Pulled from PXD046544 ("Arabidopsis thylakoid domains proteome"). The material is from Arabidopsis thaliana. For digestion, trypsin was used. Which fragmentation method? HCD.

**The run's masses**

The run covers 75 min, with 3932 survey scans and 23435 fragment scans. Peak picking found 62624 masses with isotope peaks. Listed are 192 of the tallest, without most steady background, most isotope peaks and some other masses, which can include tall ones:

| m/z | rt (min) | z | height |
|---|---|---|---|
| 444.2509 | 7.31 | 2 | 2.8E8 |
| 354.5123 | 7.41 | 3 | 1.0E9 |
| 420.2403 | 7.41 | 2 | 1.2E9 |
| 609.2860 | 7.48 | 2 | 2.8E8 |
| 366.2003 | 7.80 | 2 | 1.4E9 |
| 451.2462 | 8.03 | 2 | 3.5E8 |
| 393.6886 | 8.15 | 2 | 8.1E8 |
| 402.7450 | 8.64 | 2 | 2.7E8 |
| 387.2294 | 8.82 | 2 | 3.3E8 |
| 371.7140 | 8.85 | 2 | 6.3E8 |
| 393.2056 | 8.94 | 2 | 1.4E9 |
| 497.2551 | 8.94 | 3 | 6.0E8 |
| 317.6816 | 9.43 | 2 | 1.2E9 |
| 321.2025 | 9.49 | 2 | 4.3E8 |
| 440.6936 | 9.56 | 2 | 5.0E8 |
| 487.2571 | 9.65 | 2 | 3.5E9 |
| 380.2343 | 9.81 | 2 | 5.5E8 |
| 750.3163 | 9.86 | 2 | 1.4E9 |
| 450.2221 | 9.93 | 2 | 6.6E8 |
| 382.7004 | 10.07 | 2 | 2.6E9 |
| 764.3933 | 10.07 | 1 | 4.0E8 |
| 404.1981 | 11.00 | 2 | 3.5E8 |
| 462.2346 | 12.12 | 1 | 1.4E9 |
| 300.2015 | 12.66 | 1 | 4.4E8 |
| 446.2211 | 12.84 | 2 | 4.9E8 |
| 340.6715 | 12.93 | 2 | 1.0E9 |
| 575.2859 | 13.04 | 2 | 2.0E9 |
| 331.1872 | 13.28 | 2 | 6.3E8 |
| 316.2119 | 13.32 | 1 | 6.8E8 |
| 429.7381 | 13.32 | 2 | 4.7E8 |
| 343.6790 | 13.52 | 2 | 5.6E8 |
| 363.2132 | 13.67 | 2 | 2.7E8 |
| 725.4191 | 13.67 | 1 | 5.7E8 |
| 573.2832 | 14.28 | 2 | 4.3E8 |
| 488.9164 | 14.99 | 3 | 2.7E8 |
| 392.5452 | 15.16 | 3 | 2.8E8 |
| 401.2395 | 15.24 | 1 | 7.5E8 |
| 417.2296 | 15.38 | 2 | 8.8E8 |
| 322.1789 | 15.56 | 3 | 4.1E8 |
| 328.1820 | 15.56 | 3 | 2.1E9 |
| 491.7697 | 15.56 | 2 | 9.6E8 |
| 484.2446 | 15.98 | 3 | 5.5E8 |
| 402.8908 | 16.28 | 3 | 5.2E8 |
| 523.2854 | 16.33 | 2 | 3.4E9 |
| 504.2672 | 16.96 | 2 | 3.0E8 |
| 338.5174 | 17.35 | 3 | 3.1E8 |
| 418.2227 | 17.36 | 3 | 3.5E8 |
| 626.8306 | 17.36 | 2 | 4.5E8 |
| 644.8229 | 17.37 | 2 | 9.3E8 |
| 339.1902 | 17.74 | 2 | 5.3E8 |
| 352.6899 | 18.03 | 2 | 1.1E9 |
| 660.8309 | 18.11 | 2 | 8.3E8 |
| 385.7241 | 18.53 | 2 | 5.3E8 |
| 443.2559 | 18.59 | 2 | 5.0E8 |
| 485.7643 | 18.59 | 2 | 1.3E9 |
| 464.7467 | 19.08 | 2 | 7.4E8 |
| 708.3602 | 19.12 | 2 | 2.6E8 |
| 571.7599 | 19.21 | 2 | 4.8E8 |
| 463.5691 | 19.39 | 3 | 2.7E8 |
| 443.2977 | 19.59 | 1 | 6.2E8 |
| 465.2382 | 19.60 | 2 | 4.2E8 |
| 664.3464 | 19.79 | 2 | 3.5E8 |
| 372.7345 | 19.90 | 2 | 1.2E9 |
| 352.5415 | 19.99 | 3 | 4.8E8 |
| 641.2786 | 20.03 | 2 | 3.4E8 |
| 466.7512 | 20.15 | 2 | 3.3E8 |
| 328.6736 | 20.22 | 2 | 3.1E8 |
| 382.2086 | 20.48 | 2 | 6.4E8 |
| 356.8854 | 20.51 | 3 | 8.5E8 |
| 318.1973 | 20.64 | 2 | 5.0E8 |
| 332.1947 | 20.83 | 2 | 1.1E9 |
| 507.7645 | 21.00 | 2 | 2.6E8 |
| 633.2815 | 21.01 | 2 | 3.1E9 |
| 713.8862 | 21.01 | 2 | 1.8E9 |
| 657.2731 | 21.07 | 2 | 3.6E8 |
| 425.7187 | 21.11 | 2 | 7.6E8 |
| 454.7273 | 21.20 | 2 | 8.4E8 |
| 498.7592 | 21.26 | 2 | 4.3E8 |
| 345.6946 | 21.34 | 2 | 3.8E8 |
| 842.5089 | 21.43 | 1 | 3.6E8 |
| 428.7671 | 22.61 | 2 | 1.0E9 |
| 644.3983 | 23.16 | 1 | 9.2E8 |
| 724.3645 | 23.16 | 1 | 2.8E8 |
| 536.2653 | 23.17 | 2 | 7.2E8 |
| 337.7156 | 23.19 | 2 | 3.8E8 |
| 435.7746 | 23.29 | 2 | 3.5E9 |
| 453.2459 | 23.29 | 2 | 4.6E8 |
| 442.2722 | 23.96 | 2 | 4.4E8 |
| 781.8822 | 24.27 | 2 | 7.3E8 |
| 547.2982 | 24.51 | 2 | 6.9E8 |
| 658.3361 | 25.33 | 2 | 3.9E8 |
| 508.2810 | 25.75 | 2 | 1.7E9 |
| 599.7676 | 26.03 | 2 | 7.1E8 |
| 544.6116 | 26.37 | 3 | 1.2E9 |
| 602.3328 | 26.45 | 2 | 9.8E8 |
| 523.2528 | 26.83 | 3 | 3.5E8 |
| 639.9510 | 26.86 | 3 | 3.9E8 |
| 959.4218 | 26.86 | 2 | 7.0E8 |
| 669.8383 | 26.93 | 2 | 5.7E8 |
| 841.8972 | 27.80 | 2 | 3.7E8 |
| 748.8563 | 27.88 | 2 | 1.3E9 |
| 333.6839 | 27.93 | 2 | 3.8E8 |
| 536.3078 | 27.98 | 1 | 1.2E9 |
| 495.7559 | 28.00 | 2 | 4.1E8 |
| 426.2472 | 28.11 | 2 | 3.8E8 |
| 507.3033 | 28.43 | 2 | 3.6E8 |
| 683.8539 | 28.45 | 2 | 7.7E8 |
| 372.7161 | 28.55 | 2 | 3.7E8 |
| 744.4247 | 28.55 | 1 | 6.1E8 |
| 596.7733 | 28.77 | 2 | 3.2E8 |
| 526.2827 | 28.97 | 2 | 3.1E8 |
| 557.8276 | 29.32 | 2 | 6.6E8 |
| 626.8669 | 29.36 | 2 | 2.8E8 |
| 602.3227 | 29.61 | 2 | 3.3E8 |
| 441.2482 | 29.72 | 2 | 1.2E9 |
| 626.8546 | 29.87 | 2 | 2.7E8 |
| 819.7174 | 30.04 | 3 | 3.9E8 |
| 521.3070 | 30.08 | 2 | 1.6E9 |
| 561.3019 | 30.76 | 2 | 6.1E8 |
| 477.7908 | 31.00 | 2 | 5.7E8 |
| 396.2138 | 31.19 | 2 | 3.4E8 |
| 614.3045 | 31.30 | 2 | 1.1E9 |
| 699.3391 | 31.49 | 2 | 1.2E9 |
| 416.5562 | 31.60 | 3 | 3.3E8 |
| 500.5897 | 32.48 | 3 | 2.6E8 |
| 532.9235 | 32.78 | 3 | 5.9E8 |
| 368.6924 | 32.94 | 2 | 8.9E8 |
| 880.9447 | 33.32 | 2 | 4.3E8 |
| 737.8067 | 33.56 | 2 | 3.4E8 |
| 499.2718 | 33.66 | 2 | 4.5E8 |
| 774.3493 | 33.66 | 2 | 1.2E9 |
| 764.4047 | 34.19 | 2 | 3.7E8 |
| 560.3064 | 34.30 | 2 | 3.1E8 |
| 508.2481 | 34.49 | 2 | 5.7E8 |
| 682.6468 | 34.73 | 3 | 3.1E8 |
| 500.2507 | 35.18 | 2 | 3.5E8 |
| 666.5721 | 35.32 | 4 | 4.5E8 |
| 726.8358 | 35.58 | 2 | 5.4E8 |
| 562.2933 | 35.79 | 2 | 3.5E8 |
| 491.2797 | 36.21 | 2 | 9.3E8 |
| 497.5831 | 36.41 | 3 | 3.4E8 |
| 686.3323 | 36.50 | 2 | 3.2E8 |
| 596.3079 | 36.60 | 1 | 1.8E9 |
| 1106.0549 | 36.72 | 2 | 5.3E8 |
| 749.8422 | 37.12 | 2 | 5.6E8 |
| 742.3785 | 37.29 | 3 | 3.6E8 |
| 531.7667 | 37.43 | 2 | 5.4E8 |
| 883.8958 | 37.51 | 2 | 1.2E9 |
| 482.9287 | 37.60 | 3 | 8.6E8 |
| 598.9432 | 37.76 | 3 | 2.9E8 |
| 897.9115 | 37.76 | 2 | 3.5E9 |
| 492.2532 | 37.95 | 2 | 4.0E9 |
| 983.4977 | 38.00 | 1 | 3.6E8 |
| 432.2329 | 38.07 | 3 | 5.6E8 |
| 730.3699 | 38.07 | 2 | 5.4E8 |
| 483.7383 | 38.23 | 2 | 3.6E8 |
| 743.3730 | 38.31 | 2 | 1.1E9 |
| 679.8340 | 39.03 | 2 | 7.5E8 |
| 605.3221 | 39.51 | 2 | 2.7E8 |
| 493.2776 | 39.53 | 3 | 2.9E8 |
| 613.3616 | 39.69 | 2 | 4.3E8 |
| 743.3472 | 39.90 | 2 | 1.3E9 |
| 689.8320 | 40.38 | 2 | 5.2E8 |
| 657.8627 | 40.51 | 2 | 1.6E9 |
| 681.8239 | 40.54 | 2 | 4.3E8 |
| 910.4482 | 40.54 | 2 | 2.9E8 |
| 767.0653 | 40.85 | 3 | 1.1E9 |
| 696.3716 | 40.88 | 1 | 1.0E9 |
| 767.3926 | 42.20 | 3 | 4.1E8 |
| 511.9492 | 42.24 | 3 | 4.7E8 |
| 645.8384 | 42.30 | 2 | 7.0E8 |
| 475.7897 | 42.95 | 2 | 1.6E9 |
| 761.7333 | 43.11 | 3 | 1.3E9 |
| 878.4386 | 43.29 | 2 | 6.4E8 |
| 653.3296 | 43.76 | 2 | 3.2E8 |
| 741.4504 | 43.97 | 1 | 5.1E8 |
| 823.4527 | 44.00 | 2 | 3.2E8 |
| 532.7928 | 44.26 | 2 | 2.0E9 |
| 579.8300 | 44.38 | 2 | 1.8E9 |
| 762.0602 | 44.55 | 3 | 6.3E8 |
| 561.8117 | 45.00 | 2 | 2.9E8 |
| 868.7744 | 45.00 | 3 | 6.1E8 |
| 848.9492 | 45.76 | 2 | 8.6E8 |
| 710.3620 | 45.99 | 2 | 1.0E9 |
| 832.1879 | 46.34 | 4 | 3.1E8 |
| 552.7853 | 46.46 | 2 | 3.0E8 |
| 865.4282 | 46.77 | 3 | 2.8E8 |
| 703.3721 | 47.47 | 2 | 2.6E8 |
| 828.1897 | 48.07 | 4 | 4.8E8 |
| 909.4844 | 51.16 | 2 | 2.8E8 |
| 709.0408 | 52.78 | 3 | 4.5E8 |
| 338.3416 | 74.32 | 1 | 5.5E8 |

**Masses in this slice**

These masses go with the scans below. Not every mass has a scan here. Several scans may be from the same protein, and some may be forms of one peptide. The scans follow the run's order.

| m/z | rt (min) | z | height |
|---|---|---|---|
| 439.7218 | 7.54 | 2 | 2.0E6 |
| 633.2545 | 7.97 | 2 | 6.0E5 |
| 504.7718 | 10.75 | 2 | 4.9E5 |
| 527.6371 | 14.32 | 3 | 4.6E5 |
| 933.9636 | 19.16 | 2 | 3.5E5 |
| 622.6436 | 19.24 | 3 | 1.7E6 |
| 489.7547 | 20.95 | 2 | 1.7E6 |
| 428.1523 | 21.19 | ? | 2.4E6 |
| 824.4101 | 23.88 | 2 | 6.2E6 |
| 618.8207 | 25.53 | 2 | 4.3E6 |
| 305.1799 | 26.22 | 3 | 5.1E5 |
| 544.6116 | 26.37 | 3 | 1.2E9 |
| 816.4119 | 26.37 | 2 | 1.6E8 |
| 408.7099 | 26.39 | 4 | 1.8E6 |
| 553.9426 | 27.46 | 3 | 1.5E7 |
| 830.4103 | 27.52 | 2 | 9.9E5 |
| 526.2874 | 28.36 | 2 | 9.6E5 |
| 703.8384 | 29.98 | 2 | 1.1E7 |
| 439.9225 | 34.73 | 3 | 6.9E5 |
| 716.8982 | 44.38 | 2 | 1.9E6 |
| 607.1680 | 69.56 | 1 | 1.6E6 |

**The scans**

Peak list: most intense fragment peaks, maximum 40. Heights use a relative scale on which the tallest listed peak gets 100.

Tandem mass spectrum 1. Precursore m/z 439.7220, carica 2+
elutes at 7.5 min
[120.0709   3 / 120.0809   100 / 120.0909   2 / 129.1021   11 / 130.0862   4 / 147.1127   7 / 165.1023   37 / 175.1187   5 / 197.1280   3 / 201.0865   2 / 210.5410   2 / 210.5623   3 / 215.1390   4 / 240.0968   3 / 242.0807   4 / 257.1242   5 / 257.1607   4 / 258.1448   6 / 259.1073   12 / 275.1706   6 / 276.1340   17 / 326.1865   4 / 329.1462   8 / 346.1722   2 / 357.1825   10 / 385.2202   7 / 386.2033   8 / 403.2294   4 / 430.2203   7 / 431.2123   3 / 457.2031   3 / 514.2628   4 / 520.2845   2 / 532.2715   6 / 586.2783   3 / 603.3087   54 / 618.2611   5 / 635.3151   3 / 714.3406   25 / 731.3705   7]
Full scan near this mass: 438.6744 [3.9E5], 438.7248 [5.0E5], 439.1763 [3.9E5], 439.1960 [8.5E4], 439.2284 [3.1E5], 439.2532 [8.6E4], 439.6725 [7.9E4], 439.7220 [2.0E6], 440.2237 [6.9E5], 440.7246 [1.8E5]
Peak annotations: 147.1127 (y(1) +K); 275.1706 (y(2) +Q); 403.2294 (y(3) +Q); 532.2715 (y(4) +E); 603.3087 (y(5) +A); 731.3705 (y(6) +Q); 276.1340 (b(2) +FQ); 129.1021 (y(1)-H2O); 130.0862 (y(1)-NH3); 257.1607 (y(2)-H2O); 258.1448 (y(2)-NH3); 385.2202 (y(3)-H2O); 386.2033 (y(3)-NH3); 514.2628 (y(4)-H2O); 586.2783 (y(5)-NH3); 714.3406 (y(6)-NH3); 357.1825 (y(6)-H2O++); 259.1073 (b(2)-NH3); 431.2123 (parent-NH3++); 201.0865 (internal AE); 257.1242 (internal QQ); 329.1462 (internal QAE); 457.2031 (internal QAEQ); 120.0809 (imm F)
Proposed peptide: FQAEQQK (confident, 98%)

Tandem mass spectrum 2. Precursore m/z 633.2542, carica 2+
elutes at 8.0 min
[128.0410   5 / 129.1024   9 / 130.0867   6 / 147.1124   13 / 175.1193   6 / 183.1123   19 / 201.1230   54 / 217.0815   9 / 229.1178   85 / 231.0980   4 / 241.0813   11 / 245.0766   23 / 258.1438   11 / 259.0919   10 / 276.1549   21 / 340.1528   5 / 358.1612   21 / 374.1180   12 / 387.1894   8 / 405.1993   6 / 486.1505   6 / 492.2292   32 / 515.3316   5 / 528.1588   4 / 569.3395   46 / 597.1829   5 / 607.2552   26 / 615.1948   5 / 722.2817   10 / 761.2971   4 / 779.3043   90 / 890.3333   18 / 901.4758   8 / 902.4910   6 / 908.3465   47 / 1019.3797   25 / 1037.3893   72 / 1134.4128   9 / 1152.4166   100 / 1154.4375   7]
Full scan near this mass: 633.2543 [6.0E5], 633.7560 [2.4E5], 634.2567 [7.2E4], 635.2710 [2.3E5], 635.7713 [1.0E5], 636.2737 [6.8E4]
Peak annotations: 147.1124 (y(1) +K); 276.1549 (y(2) +E); 405.1993 (y(3) +E); 492.2292 (y(4) +S); 607.2552 (y(5) +D); 722.2817 (y(6) +D); 779.3043 (y(7) +G); 908.3465 (y(8) +E); 1037.3893 (y(9) +E); 1152.4166 (y(10) +D); 229.1178 (b(2) +ID); 358.1612 (b(3) +E); 129.1024 (y(1)-H2O); 130.0867 (y(1)-NH3); 258.1438 (y(2)-H2O); 387.1894 (y(3)-H2O); 761.2971 (y(7)-H2O); 890.3333 (y(8)-H2O); 1019.3797 (y(9)-H2O); 1134.4128 (y(10)-H2O); 340.1528 (b(3)-H2O); 201.1230 (a(2)); 217.0815 (internal SE); 231.0980 (internal EE-CO); 241.0813 (internal EE-H2O); 245.0766 (internal DE); 259.0919 (internal EE); 374.1180 (internal DEE)
Proposed peptide: IDEEGDDSEEK (confident, 99%)

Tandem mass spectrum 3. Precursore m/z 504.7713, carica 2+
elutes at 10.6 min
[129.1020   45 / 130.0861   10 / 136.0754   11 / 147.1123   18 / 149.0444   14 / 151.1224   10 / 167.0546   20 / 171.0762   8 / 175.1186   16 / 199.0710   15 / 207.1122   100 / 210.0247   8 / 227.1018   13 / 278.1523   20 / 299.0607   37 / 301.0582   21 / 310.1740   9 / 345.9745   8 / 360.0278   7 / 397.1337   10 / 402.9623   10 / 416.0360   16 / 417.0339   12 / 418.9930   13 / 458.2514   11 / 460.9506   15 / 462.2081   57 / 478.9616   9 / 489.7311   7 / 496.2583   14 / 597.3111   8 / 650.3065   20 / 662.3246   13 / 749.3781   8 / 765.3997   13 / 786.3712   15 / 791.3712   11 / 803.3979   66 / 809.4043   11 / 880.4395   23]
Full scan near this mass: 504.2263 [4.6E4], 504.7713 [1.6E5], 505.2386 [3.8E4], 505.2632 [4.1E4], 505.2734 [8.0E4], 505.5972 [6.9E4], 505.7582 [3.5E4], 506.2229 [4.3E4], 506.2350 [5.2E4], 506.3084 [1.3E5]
Peak annotations: 147.1123 (y(1) +K); 310.1740 (y(2) +Y); 809.4043 (y(6)); 880.4395 (y(7) +A); 129.1020 (y(1)-H2O); 130.0861 (y(1)-NH3); 496.2583 (parent-NH3++); 136.0754 (imm Y)
Proposed peptide: KAEELQYK (fairly confident, 90%)

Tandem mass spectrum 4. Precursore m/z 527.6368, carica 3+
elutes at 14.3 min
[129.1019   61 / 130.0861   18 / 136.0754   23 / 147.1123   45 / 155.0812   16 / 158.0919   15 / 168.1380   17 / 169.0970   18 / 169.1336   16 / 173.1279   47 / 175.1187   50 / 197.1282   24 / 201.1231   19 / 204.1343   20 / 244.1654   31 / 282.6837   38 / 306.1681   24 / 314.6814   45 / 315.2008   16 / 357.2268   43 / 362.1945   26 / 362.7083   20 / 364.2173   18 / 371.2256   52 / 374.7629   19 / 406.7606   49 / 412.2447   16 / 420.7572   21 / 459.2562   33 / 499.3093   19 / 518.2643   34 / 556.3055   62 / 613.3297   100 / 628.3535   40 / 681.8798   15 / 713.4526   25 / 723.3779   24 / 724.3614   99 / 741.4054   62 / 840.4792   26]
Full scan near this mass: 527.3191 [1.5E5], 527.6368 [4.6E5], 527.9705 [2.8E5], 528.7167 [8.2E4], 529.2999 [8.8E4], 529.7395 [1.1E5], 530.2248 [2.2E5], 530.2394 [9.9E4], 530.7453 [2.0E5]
Peak annotations: 147.1123 (y(1) +K); 204.1343 (y(2) +G); 459.2562 (y(5) +PGT); 556.3055 (y(6) +P); 613.3297 (y(7) +G); 628.3535 (b(5)); 314.6814 (b(5)++); 371.2256 (b(6)++ +I); 420.7572 (b(7)++ +V); 129.1019 (y(1)-H2O); 130.0861 (y(1)-NH3); 723.3779 (y(8)-H2O); 724.3614 (y(8)-NH3); 362.1945 (y(8)-H2O++); 306.1681 (b(5)-NH3++); 362.7083 (b(6)-NH3++); 412.2447 (b(7)-NH3++); 155.0812 (internal GP); 169.1336 (internal PV-CO); 197.1282 (internal PV)
Proposed peptide: KRPVM[Oxidation]IVQGPPGTGK (confident, 99%)

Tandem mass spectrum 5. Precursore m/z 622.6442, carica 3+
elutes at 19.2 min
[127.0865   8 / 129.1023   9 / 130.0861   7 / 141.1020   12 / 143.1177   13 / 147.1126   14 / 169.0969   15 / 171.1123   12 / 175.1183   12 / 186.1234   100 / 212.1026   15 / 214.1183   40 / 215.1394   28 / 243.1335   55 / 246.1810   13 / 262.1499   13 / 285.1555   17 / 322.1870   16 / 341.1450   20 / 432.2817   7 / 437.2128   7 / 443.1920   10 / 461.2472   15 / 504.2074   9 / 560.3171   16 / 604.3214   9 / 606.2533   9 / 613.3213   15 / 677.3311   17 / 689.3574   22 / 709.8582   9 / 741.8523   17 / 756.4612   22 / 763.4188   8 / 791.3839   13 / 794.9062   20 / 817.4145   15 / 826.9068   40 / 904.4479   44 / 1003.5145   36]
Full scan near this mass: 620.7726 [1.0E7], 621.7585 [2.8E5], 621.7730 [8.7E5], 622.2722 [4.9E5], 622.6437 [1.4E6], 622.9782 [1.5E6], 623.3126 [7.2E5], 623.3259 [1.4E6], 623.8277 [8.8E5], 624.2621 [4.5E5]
Peak annotations: 147.1126 (y(1) +K); 246.1810 (y(2) +V); 432.2817 (y(4) +SV); 763.4188 (y(7) +TTE); 677.3311 (y(12)++); 741.8523 (y(13)++ +E); 791.3839 (y(14)++ +V); 826.9068 (y(15)++ +A); 214.1183 (b(2) +NV); 285.1555 (b(3) +A); 129.1023 (y(1)-H2O); 130.0861 (y(1)-NH3); 709.8582 (y(13)-CH4SO++); 794.9062 (y(15)-CH4SO++); 186.1234 (a(2))
Proposed peptide: NVAVEGEEM[Oxidation]KTTESVVK (confident, 99%)
Probably co-isolated: IEVSQEVANTR (2+), giving 175.1183 (y(1)); 243.1335 (b(2)); 461.2472 (y(4)); 560.3171 (y(5)); 689.3574 (y(6)); 817.4145 (y(7)); 904.4479 (y(8)); 1003.5145 (y(9))

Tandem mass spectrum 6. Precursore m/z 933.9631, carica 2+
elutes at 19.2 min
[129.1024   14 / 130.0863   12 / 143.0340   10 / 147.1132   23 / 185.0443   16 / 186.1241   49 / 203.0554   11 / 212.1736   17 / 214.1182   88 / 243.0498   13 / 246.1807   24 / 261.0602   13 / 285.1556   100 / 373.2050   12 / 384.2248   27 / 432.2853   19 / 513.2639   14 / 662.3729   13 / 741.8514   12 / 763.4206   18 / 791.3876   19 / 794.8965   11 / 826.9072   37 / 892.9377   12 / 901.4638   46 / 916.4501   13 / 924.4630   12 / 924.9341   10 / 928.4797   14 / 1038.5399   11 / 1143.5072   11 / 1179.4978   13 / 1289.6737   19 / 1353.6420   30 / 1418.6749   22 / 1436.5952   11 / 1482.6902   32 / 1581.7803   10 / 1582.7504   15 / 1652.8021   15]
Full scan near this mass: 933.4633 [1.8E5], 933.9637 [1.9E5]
Peak annotations: 147.1132 (y(1) +K); 246.1807 (y(2) +V); 432.2853 (y(4) +SV); 662.3729 (y(6) +TE); 763.4206 (y(7) +T); 1038.5399 (y(9) +M[Oxidation]K); 1353.6420 (y(12) +GEE); 1482.6902 (y(13) +E); 741.8514 (y(13)++); 1581.7803 (y(14) +V); 791.3876 (y(14)++); 1652.8021 (y(15) +A); 826.9072 (y(15)++); 214.1182 (b(2) +NV); 285.1556 (b(3) +A); 384.2248 (b(4) +V); 513.2639 (b(5) +E); 129.1024 (y(1)-H2O); 130.0863 (y(1)-NH3); 186.1241 (a(2)); 901.4638 (parent-CH4SO++); 924.4630 (parent-H2O++)
Proposed peptide: NVAVEGEEM[Oxidation]KTTESVVK picked at isotope +1 (confident, 99%)

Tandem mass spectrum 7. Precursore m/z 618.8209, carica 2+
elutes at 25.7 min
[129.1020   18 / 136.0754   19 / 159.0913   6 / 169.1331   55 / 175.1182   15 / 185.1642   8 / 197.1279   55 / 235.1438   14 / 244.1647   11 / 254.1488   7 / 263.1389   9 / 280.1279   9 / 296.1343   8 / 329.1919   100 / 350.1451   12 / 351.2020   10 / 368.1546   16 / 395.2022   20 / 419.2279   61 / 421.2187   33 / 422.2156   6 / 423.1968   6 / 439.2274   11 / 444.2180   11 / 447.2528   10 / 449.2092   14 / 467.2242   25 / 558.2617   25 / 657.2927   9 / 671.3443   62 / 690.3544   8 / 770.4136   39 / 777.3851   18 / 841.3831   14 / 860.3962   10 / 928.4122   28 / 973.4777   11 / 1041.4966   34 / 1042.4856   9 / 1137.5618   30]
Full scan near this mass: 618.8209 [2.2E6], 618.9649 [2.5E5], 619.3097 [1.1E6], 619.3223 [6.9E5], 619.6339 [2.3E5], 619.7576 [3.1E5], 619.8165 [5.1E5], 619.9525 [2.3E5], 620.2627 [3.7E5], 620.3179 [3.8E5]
Peak annotations: 175.1182 (y(1) +R); 329.1919 (y(3) +PG); 444.2180 (y(4) +D); 558.2617 (y(5) +N); 671.3443 (y(6) +L); 770.4136 (y(7) +V); 1137.5618 (y(10) +HTE); 467.2242 (b(4)); 449.2092 (b(4)-H2O); 439.2274 (a(4)); 350.1451 (internal HTE-H2O); 368.1546 (internal HTE)
Proposed peptide: VHTEVLNDPGR (leaning, 75%)

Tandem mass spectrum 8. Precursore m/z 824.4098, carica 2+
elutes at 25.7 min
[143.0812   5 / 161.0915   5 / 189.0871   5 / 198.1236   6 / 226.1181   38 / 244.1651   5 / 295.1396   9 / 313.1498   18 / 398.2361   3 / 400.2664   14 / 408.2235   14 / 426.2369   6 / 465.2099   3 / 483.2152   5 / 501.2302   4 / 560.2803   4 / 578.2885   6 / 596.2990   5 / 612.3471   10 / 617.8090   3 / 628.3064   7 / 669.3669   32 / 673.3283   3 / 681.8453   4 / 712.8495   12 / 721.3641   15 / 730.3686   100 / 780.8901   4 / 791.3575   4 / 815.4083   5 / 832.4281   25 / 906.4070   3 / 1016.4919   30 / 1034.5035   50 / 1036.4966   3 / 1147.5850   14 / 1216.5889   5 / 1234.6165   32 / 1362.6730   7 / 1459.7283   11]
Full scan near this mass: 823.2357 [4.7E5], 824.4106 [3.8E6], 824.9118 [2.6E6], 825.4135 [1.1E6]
Peak annotations: 244.1651 (y(2) +PK); 400.2664 (y(3) +R); 612.3471 (y(5) +PD); 669.3669 (y(6) +G); 832.4281 (y(7) +Y); 1034.5035 (y(8) +W[Oxidation]); 1147.5850 (y(9) +I); 1234.6165 (y(10) +S); 617.8090 (y(10)++); 1362.6730 (y(11) +Q); 681.8453 (y(11)++); 1459.7283 (y(12) +P); 730.3686 (y(12)++); 780.8901 (y(13)++ +T); 189.0871 (b(2) +ST); 501.2302 (b(5) +PQS); 1016.4919 (y(8)-H2O); 673.3283 (y(11)-NH3++); 721.3641 (y(12)-H2O++); 483.2152 (b(5)-H2O); 596.2990 (b(6)-H2O); 161.0915 (a(2)); 815.4083 (parent-H2O++); 198.1236 (internal PQ-CO); 226.1181 (internal PQ); 295.1396 (internal PQS-H2O); 313.1498 (internal PQS); 426.2369 (internal PQSI); 628.3064 (internal PQSIW[Oxidation])
Proposed peptide: STPQSIW[Oxidation]YGPDRPK (fairly confident, 90%)

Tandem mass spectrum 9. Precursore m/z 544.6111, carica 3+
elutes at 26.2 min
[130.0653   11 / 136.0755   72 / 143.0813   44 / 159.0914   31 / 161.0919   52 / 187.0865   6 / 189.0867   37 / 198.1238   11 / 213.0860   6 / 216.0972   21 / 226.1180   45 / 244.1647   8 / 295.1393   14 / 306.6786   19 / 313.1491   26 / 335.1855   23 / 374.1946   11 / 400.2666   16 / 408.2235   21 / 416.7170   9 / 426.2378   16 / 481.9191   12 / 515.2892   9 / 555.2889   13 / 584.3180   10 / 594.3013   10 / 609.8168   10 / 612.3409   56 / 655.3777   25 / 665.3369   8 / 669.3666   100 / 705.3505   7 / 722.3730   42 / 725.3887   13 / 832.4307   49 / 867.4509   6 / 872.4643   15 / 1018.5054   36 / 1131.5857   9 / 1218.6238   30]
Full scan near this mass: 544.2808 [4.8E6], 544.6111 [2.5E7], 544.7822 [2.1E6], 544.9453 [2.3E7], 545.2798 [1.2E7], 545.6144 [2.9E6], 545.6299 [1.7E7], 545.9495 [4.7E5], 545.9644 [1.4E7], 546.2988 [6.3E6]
Against scan 8, this peptide measures about 15.99 Da lighter. The peaks in common include scan 8's b(2), y(2), y(3), y(5), y(6) and y(7). Moved by the same mass, divided by the ion's charge: scan 8's y(8) to 1018.5054, y(9) to 1131.5857, y(10) to 1218.6238, y(10)++ to 609.8168, y(12)++ to 722.3730.
Peak annotations: 244.1647 (y(2) +PK); 400.2666 (y(3) +R); 515.2892 (y(4) +D); 612.3409 (y(5) +P); 306.6786 (y(5)++); 669.3666 (y(6) +G); 335.1855 (y(6)++); 832.4307 (y(7) +Y); 416.7170 (y(7)++); 1018.5054 (y(8) +W); 1131.5857 (y(9) +I); 1218.6238 (y(10) +S); 609.8168 (y(10)++); 722.3730 (y(12)++ +PQ); 481.9191 (y(12)+++); 189.0867 (b(2) +ST); 665.3369 (y(11)-NH3++); 161.0919 (a(2)); 198.1238 (internal PQ-CO); 213.0860 (internal PD); 216.0972 (internal QS); 226.1180 (internal PQ); 295.1393 (internal PQS-H2O); 313.1491 (internal PQS); 136.0755 (imm Y); 159.0914 (imm W)
Proposed peptide: STPQSIWYGPDRPK (confident, 99%)

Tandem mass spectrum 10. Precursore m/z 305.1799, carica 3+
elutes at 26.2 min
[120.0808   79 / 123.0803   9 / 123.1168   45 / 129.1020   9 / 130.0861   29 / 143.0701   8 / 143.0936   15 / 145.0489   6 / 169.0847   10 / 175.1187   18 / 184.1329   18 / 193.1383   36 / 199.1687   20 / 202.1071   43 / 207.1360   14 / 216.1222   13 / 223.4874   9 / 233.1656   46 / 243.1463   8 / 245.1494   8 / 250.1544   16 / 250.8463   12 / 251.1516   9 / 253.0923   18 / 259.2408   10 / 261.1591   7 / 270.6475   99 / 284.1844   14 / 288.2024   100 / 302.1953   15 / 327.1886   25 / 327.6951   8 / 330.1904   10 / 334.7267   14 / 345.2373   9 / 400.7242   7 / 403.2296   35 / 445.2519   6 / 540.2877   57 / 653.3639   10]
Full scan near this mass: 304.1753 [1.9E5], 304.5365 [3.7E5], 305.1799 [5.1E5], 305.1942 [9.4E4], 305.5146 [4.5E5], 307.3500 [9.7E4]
Peak annotations: 175.1187 (y(1) +R); 288.2024 (y(2) +I); 403.2296 (y(3) +D); 540.2877 (y(4) +H); 270.6475 (y(4)++); 327.1886 (y(5)++ +L); 400.7242 (y(6)++ +F); 261.1591 (b(2) +LF); 243.1463 (b(2)-H2O); 233.1656 (a(2)); 251.1516 (internal LH); 253.0923 (internal HD); 120.0808 (imm F)
Proposed peptide: LFLHDIR (confident, 98%)

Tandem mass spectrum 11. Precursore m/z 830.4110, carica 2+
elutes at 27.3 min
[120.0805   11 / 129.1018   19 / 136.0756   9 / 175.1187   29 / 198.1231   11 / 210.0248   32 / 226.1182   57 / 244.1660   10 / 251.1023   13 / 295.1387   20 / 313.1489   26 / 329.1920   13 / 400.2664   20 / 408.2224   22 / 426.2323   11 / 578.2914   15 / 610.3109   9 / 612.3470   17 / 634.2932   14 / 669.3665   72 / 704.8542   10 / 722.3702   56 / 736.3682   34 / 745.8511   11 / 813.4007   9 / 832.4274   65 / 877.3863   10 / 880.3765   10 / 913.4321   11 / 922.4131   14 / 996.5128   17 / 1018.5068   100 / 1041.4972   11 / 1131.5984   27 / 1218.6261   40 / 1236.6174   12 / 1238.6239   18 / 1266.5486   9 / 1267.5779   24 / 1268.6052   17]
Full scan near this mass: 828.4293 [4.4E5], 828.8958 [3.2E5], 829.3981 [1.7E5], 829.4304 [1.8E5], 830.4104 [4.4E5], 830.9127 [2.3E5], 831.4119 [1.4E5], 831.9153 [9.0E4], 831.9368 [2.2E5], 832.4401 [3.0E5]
Compared with scan 9, this peptide measures about 28.00 Da heavier. Recurring here: that scan's y(3), y(5), y(6), y(7), y(8), y(9), y(10) and y(12)++.
Peak annotations: 244.1660 (y(2) +PK); 400.2664 (y(3) +R); 612.3470 (y(5) +PD); 669.3665 (y(6) +G); 832.4274 (y(7) +Y); 1018.5068 (y(8) +W); 1131.5984 (y(9) +I); 1218.6261 (y(10) +S); 722.3702 (y(12)++ +PQ); 129.1018 (y(1)-H2O); 198.1231 (internal PQ-CO); 226.1182 (internal PQ); 295.1387 (internal PQS-H2O); 313.1489 (internal PQS); 426.2323 (internal PQSI); 136.0756 (imm Y)
Proposed peptide: S[Formyl]TPQSIWYGPDRPK (tentative, 55%) / ST[Formyl]PQSIWYGPDRPK (doubtful, 20%) / [Formyl]-STPQSIWYGPDRPK (doubtful, 15%)

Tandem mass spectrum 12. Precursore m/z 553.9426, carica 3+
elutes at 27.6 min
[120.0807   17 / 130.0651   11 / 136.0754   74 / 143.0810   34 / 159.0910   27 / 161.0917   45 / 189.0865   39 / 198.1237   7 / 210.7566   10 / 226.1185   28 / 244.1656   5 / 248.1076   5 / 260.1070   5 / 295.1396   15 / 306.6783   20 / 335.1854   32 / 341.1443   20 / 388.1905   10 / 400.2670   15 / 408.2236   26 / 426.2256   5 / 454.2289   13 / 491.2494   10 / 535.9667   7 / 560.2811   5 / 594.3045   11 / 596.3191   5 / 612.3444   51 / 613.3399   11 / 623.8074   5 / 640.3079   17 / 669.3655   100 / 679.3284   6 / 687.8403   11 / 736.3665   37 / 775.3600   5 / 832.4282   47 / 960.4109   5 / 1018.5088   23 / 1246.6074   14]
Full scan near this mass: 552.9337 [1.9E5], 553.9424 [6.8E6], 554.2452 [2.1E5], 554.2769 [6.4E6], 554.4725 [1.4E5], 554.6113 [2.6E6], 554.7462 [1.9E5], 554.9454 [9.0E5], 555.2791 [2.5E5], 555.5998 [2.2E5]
Compared with scan 9, the neutral mass is about 27.99 Da heavier. Recurring here: that scan's y(2), y(3), y(5), y(5)++, y(6), y(6)++, y(7) and y(8). Shifted by that mass, divided by the ion's charge: scan 9's y(10) to 1246.6074, y(10)++ to 623.8074, y(12)++ to 736.3665, y(12)+++ to 491.2494.
Peak annotations: 244.1656 (y(2) +PK); 400.2670 (y(3) +R); 612.3444 (y(5) +PD); 306.6783 (y(5)++); 669.3655 (y(6) +G); 335.1854 (y(6)++); 832.4282 (y(7) +Y); 1018.5088 (y(8) +W); 1246.6074 (y(10) +S[Formyl]I); 623.8074 (y(10)++); 687.8403 (y(11)++ +Q); 736.3665 (y(12)++ +P); 491.2494 (y(12)+++); 189.0865 (b(2) +ST); 679.3284 (y(11)-NH3++); 161.0917 (a(2)); 198.1237 (internal PQ-CO); 226.1185 (internal PQ); 341.1443 (internal PQS[Formyl]); 454.2289 (internal PQS[Formyl]I); 640.3079 (internal PQS[Formyl]IW); 136.0754 (imm Y); 159.0910 (imm W)
Proposed peptide: STPQS[Formyl]IWYGPDRPK (fairly confident, 90%)

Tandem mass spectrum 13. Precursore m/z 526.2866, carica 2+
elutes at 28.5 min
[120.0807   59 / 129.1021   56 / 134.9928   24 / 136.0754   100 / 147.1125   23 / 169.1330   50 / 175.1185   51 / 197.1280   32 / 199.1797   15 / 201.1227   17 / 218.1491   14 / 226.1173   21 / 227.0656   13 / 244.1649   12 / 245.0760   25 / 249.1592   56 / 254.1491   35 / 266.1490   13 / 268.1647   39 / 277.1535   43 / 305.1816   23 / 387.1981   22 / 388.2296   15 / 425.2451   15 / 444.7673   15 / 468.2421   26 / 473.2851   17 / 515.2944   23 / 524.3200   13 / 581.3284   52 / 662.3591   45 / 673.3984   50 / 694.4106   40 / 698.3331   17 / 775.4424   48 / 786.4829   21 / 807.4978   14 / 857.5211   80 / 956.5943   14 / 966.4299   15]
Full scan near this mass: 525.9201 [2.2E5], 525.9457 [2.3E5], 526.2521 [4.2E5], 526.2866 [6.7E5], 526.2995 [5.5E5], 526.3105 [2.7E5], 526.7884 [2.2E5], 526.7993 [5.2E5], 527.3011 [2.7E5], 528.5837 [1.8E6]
Peak annotations: 147.1125 (y(1) +K); 218.1491 (y(2) +A); 305.1816 (y(3) +S); 468.2421 (y(4) +Y); 581.3284 (y(5) +L); 694.4106 (y(6) +I); 807.4978 (y(7) +I); 245.0760 (b(2) +ED); 129.1021 (y(1)-H2O); 201.1227 (y(2)-NH3); 227.0656 (b(2)-H2O); 136.0754 (imm Y)
Proposed peptide: EDIILYSAK (confident, 99%)

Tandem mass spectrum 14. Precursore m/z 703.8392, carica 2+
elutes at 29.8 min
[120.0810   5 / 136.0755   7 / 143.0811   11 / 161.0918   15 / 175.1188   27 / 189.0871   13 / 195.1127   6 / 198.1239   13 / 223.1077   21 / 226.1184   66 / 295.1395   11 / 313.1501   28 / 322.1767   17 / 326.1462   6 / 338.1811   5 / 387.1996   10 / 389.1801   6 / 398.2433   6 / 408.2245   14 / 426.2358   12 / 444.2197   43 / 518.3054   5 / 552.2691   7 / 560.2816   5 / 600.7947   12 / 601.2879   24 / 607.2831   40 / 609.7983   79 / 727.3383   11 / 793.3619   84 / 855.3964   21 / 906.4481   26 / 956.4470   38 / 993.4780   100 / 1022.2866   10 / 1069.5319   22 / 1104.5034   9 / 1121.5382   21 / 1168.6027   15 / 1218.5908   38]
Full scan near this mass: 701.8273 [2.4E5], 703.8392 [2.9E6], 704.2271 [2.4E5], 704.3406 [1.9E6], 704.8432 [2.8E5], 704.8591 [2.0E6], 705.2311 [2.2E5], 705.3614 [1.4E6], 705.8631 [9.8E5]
Relative to scan 9, the neutral mass is about 225.15 Da lighter. The peaks in common include scan 9's b(2). Moved by the same mass: that scan's y(3) to 175.1188 (y(1) here), y(5) to 387.1996 (y(3) here), y(6) to 444.2197 (y(4) here), y(7) to 607.2831 (y(5) here), y(8) to 793.3619 (y(6) here).
Peak annotations: 175.1188 (y(1) +R); 387.1996 (y(3) +PD); 444.2197 (y(4) +G); 607.2831 (y(5) +Y); 793.3619 (y(6) +W); 906.4481 (y(7) +I); 993.4780 (y(8) +S); 1121.5382 (y(9) +Q); 1218.5908 (y(10) +P); 609.7983 (y(10)++); 189.0871 (b(2) +ST); 1104.5034 (y(9)-NH3); 552.2691 (y(9)-H2O++); 600.7947 (y(10)-H2O++); 601.2879 (y(10)-NH3++); 161.0918 (a(2)); 198.1239 (internal PQ-CO); 226.1184 (internal PQ); 295.1395 (internal PQS-H2O); 313.1501 (internal PQS); 426.2358 (internal PQSI); 136.0755 (imm Y)
Proposed peptide: STPQSIWYGPDR (confident, 99%)

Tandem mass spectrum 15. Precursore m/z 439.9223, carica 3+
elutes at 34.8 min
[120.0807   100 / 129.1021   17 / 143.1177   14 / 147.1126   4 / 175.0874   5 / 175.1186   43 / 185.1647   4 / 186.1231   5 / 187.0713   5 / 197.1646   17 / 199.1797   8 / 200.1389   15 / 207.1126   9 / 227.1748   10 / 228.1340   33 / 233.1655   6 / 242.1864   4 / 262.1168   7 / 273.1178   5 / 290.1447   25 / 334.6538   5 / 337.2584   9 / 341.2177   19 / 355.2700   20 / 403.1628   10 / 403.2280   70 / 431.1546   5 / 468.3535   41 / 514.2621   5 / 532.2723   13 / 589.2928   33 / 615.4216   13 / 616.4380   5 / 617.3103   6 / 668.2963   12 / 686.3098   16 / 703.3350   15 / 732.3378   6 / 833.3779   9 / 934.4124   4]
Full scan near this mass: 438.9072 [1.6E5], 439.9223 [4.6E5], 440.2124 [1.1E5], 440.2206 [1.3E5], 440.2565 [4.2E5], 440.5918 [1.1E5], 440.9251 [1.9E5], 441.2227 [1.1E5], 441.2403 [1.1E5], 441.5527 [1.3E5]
Peak annotations: 175.1186 (y(1) +R); 290.1447 (y(2) +D); 403.2280 (y(3) +L); 532.2723 (y(4) +E); 589.2928 (y(5) +G); 703.3350 (y(6) +N); 242.1864 (b(2) +KL); 355.2700 (b(3) +I); 468.3535 (b(4) +I); 615.4216 (b(5) +F); 273.1178 (y(2)-NH3); 514.2621 (y(4)-H2O); 686.3098 (y(6)-NH3); 833.3779 (y(7)-NH3); 337.2584 (b(3)-H2O); 187.0713 (internal GE); 199.1797 (internal LI-CO); 227.1748 (internal LI); 262.1168 (internal FN); 120.0807 (imm F)
Proposed peptide: KLIIFNGELDR (confident, 99%)

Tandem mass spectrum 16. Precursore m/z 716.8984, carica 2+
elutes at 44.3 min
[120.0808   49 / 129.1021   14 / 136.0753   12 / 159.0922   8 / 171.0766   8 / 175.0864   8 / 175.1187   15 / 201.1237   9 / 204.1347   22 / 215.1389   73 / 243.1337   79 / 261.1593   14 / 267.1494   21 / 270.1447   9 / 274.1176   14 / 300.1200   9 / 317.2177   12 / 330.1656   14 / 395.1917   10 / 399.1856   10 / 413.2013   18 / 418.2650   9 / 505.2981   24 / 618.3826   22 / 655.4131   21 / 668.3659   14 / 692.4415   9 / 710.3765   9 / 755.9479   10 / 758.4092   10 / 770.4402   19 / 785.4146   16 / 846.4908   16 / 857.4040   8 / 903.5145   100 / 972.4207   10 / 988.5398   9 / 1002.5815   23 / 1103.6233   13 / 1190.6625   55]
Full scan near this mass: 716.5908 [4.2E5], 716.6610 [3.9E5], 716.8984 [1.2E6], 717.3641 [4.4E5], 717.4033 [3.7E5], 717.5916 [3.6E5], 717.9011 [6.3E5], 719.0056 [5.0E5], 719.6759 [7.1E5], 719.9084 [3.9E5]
Peak annotations: 204.1347 (y(2) +GK); 317.2177 (y(3) +I); 418.2650 (y(4) +T); 505.2981 (y(5) +S); 618.3826 (y(6) +L); 846.4908 (y(8) +EV); 903.5145 (y(9) +G); 1002.5815 (y(10) +V); 1103.6233 (y(11) +T); 1190.6625 (y(12) +S); 243.1337 (b(2) +IE); 330.1656 (b(3) +S); 129.1021 (y(1)-H2O); 413.2013 (b(4)-H2O); 215.1389 (a(2)); 201.1237 (internal TV)
Proposed peptide: IESTVGEVLSTIGK (confident, 99%)

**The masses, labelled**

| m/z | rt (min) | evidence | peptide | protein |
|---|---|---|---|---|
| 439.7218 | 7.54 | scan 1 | FQAEQQK | At4g13200 |
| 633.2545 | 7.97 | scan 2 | IDEEGDDSEEK | orf03 |
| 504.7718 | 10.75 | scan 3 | KAEELQYK | orf03 |
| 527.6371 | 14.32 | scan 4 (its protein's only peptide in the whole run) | KRPVM[Oxidation]IVQGPPGTGK | Helicase ATP-binding domain-containing protein (A0A5S9YAS0) (rests on one peptide) |
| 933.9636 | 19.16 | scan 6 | NVAVEGEEM[Oxidation]KTTESVVK picked at isotope +1 | LIL3.1 |
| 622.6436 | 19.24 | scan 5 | NVAVEGEEM[Oxidation]KTTESVVK | LIL3.1 |
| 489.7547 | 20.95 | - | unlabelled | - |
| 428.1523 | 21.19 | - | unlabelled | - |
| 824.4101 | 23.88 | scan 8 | STPQSIW[Oxidation]YGPDRPK | LHCB2.4 (or a close relative) |
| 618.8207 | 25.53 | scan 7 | VHTEVLNDPGR (uncertain) | - |
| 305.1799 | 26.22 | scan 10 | LFLHDIR | MURE (or a close relative) |
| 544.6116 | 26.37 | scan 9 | STPQSIWYGPDRPK | LHCB2.4 (or a close relative) |
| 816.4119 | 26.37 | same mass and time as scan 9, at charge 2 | STPQSIWYGPDRPK | LHCB2.4 (or a close relative) |
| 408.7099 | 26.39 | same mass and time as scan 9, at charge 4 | STPQSIWYGPDRPK | LHCB2.4 (or a close relative) |
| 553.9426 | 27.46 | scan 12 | STPQS[Formyl]IWYGPDRPK | LHCB2.4 (or a close relative) |
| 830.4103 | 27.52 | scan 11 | S[Formyl]TPQSIWYGPDRPK (site uncertain) | LHCB2.4 (or a close relative) |
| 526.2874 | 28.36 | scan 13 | EDIILYSAK | RNJ |
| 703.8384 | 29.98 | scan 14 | STPQSIWYGPDR | LHCB2.4 (or a close relative) |
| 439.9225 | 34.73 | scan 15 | KLIIFNGELDR | hypothetical protein (A0A178UIU7) |
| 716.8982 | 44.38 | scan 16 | IESTVGEVLSTIGK | At4g13200 |
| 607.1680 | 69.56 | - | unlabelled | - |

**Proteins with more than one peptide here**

- Scans 1 and 16: 2 peptides of Uncharacterized protein At4g13200, chloroplastic (At4g13200, Q8LDV3). These scans cover residues 90-110 of its 185 residues.
- Scans 2 and 3: 2 peptides of Orf03 protein (orf03, Q38955). These scans cover residues 133-151 of its 350 residues.
- Scans 8, 9, 11, 12 and 14: 2 peptides of Chlorophyll a-b binding protein 2.4, chloroplastic (LHCB2.4, Q9XF87). These scans cover residues 44-57 of its 266 residues. Each could also come from a close relative.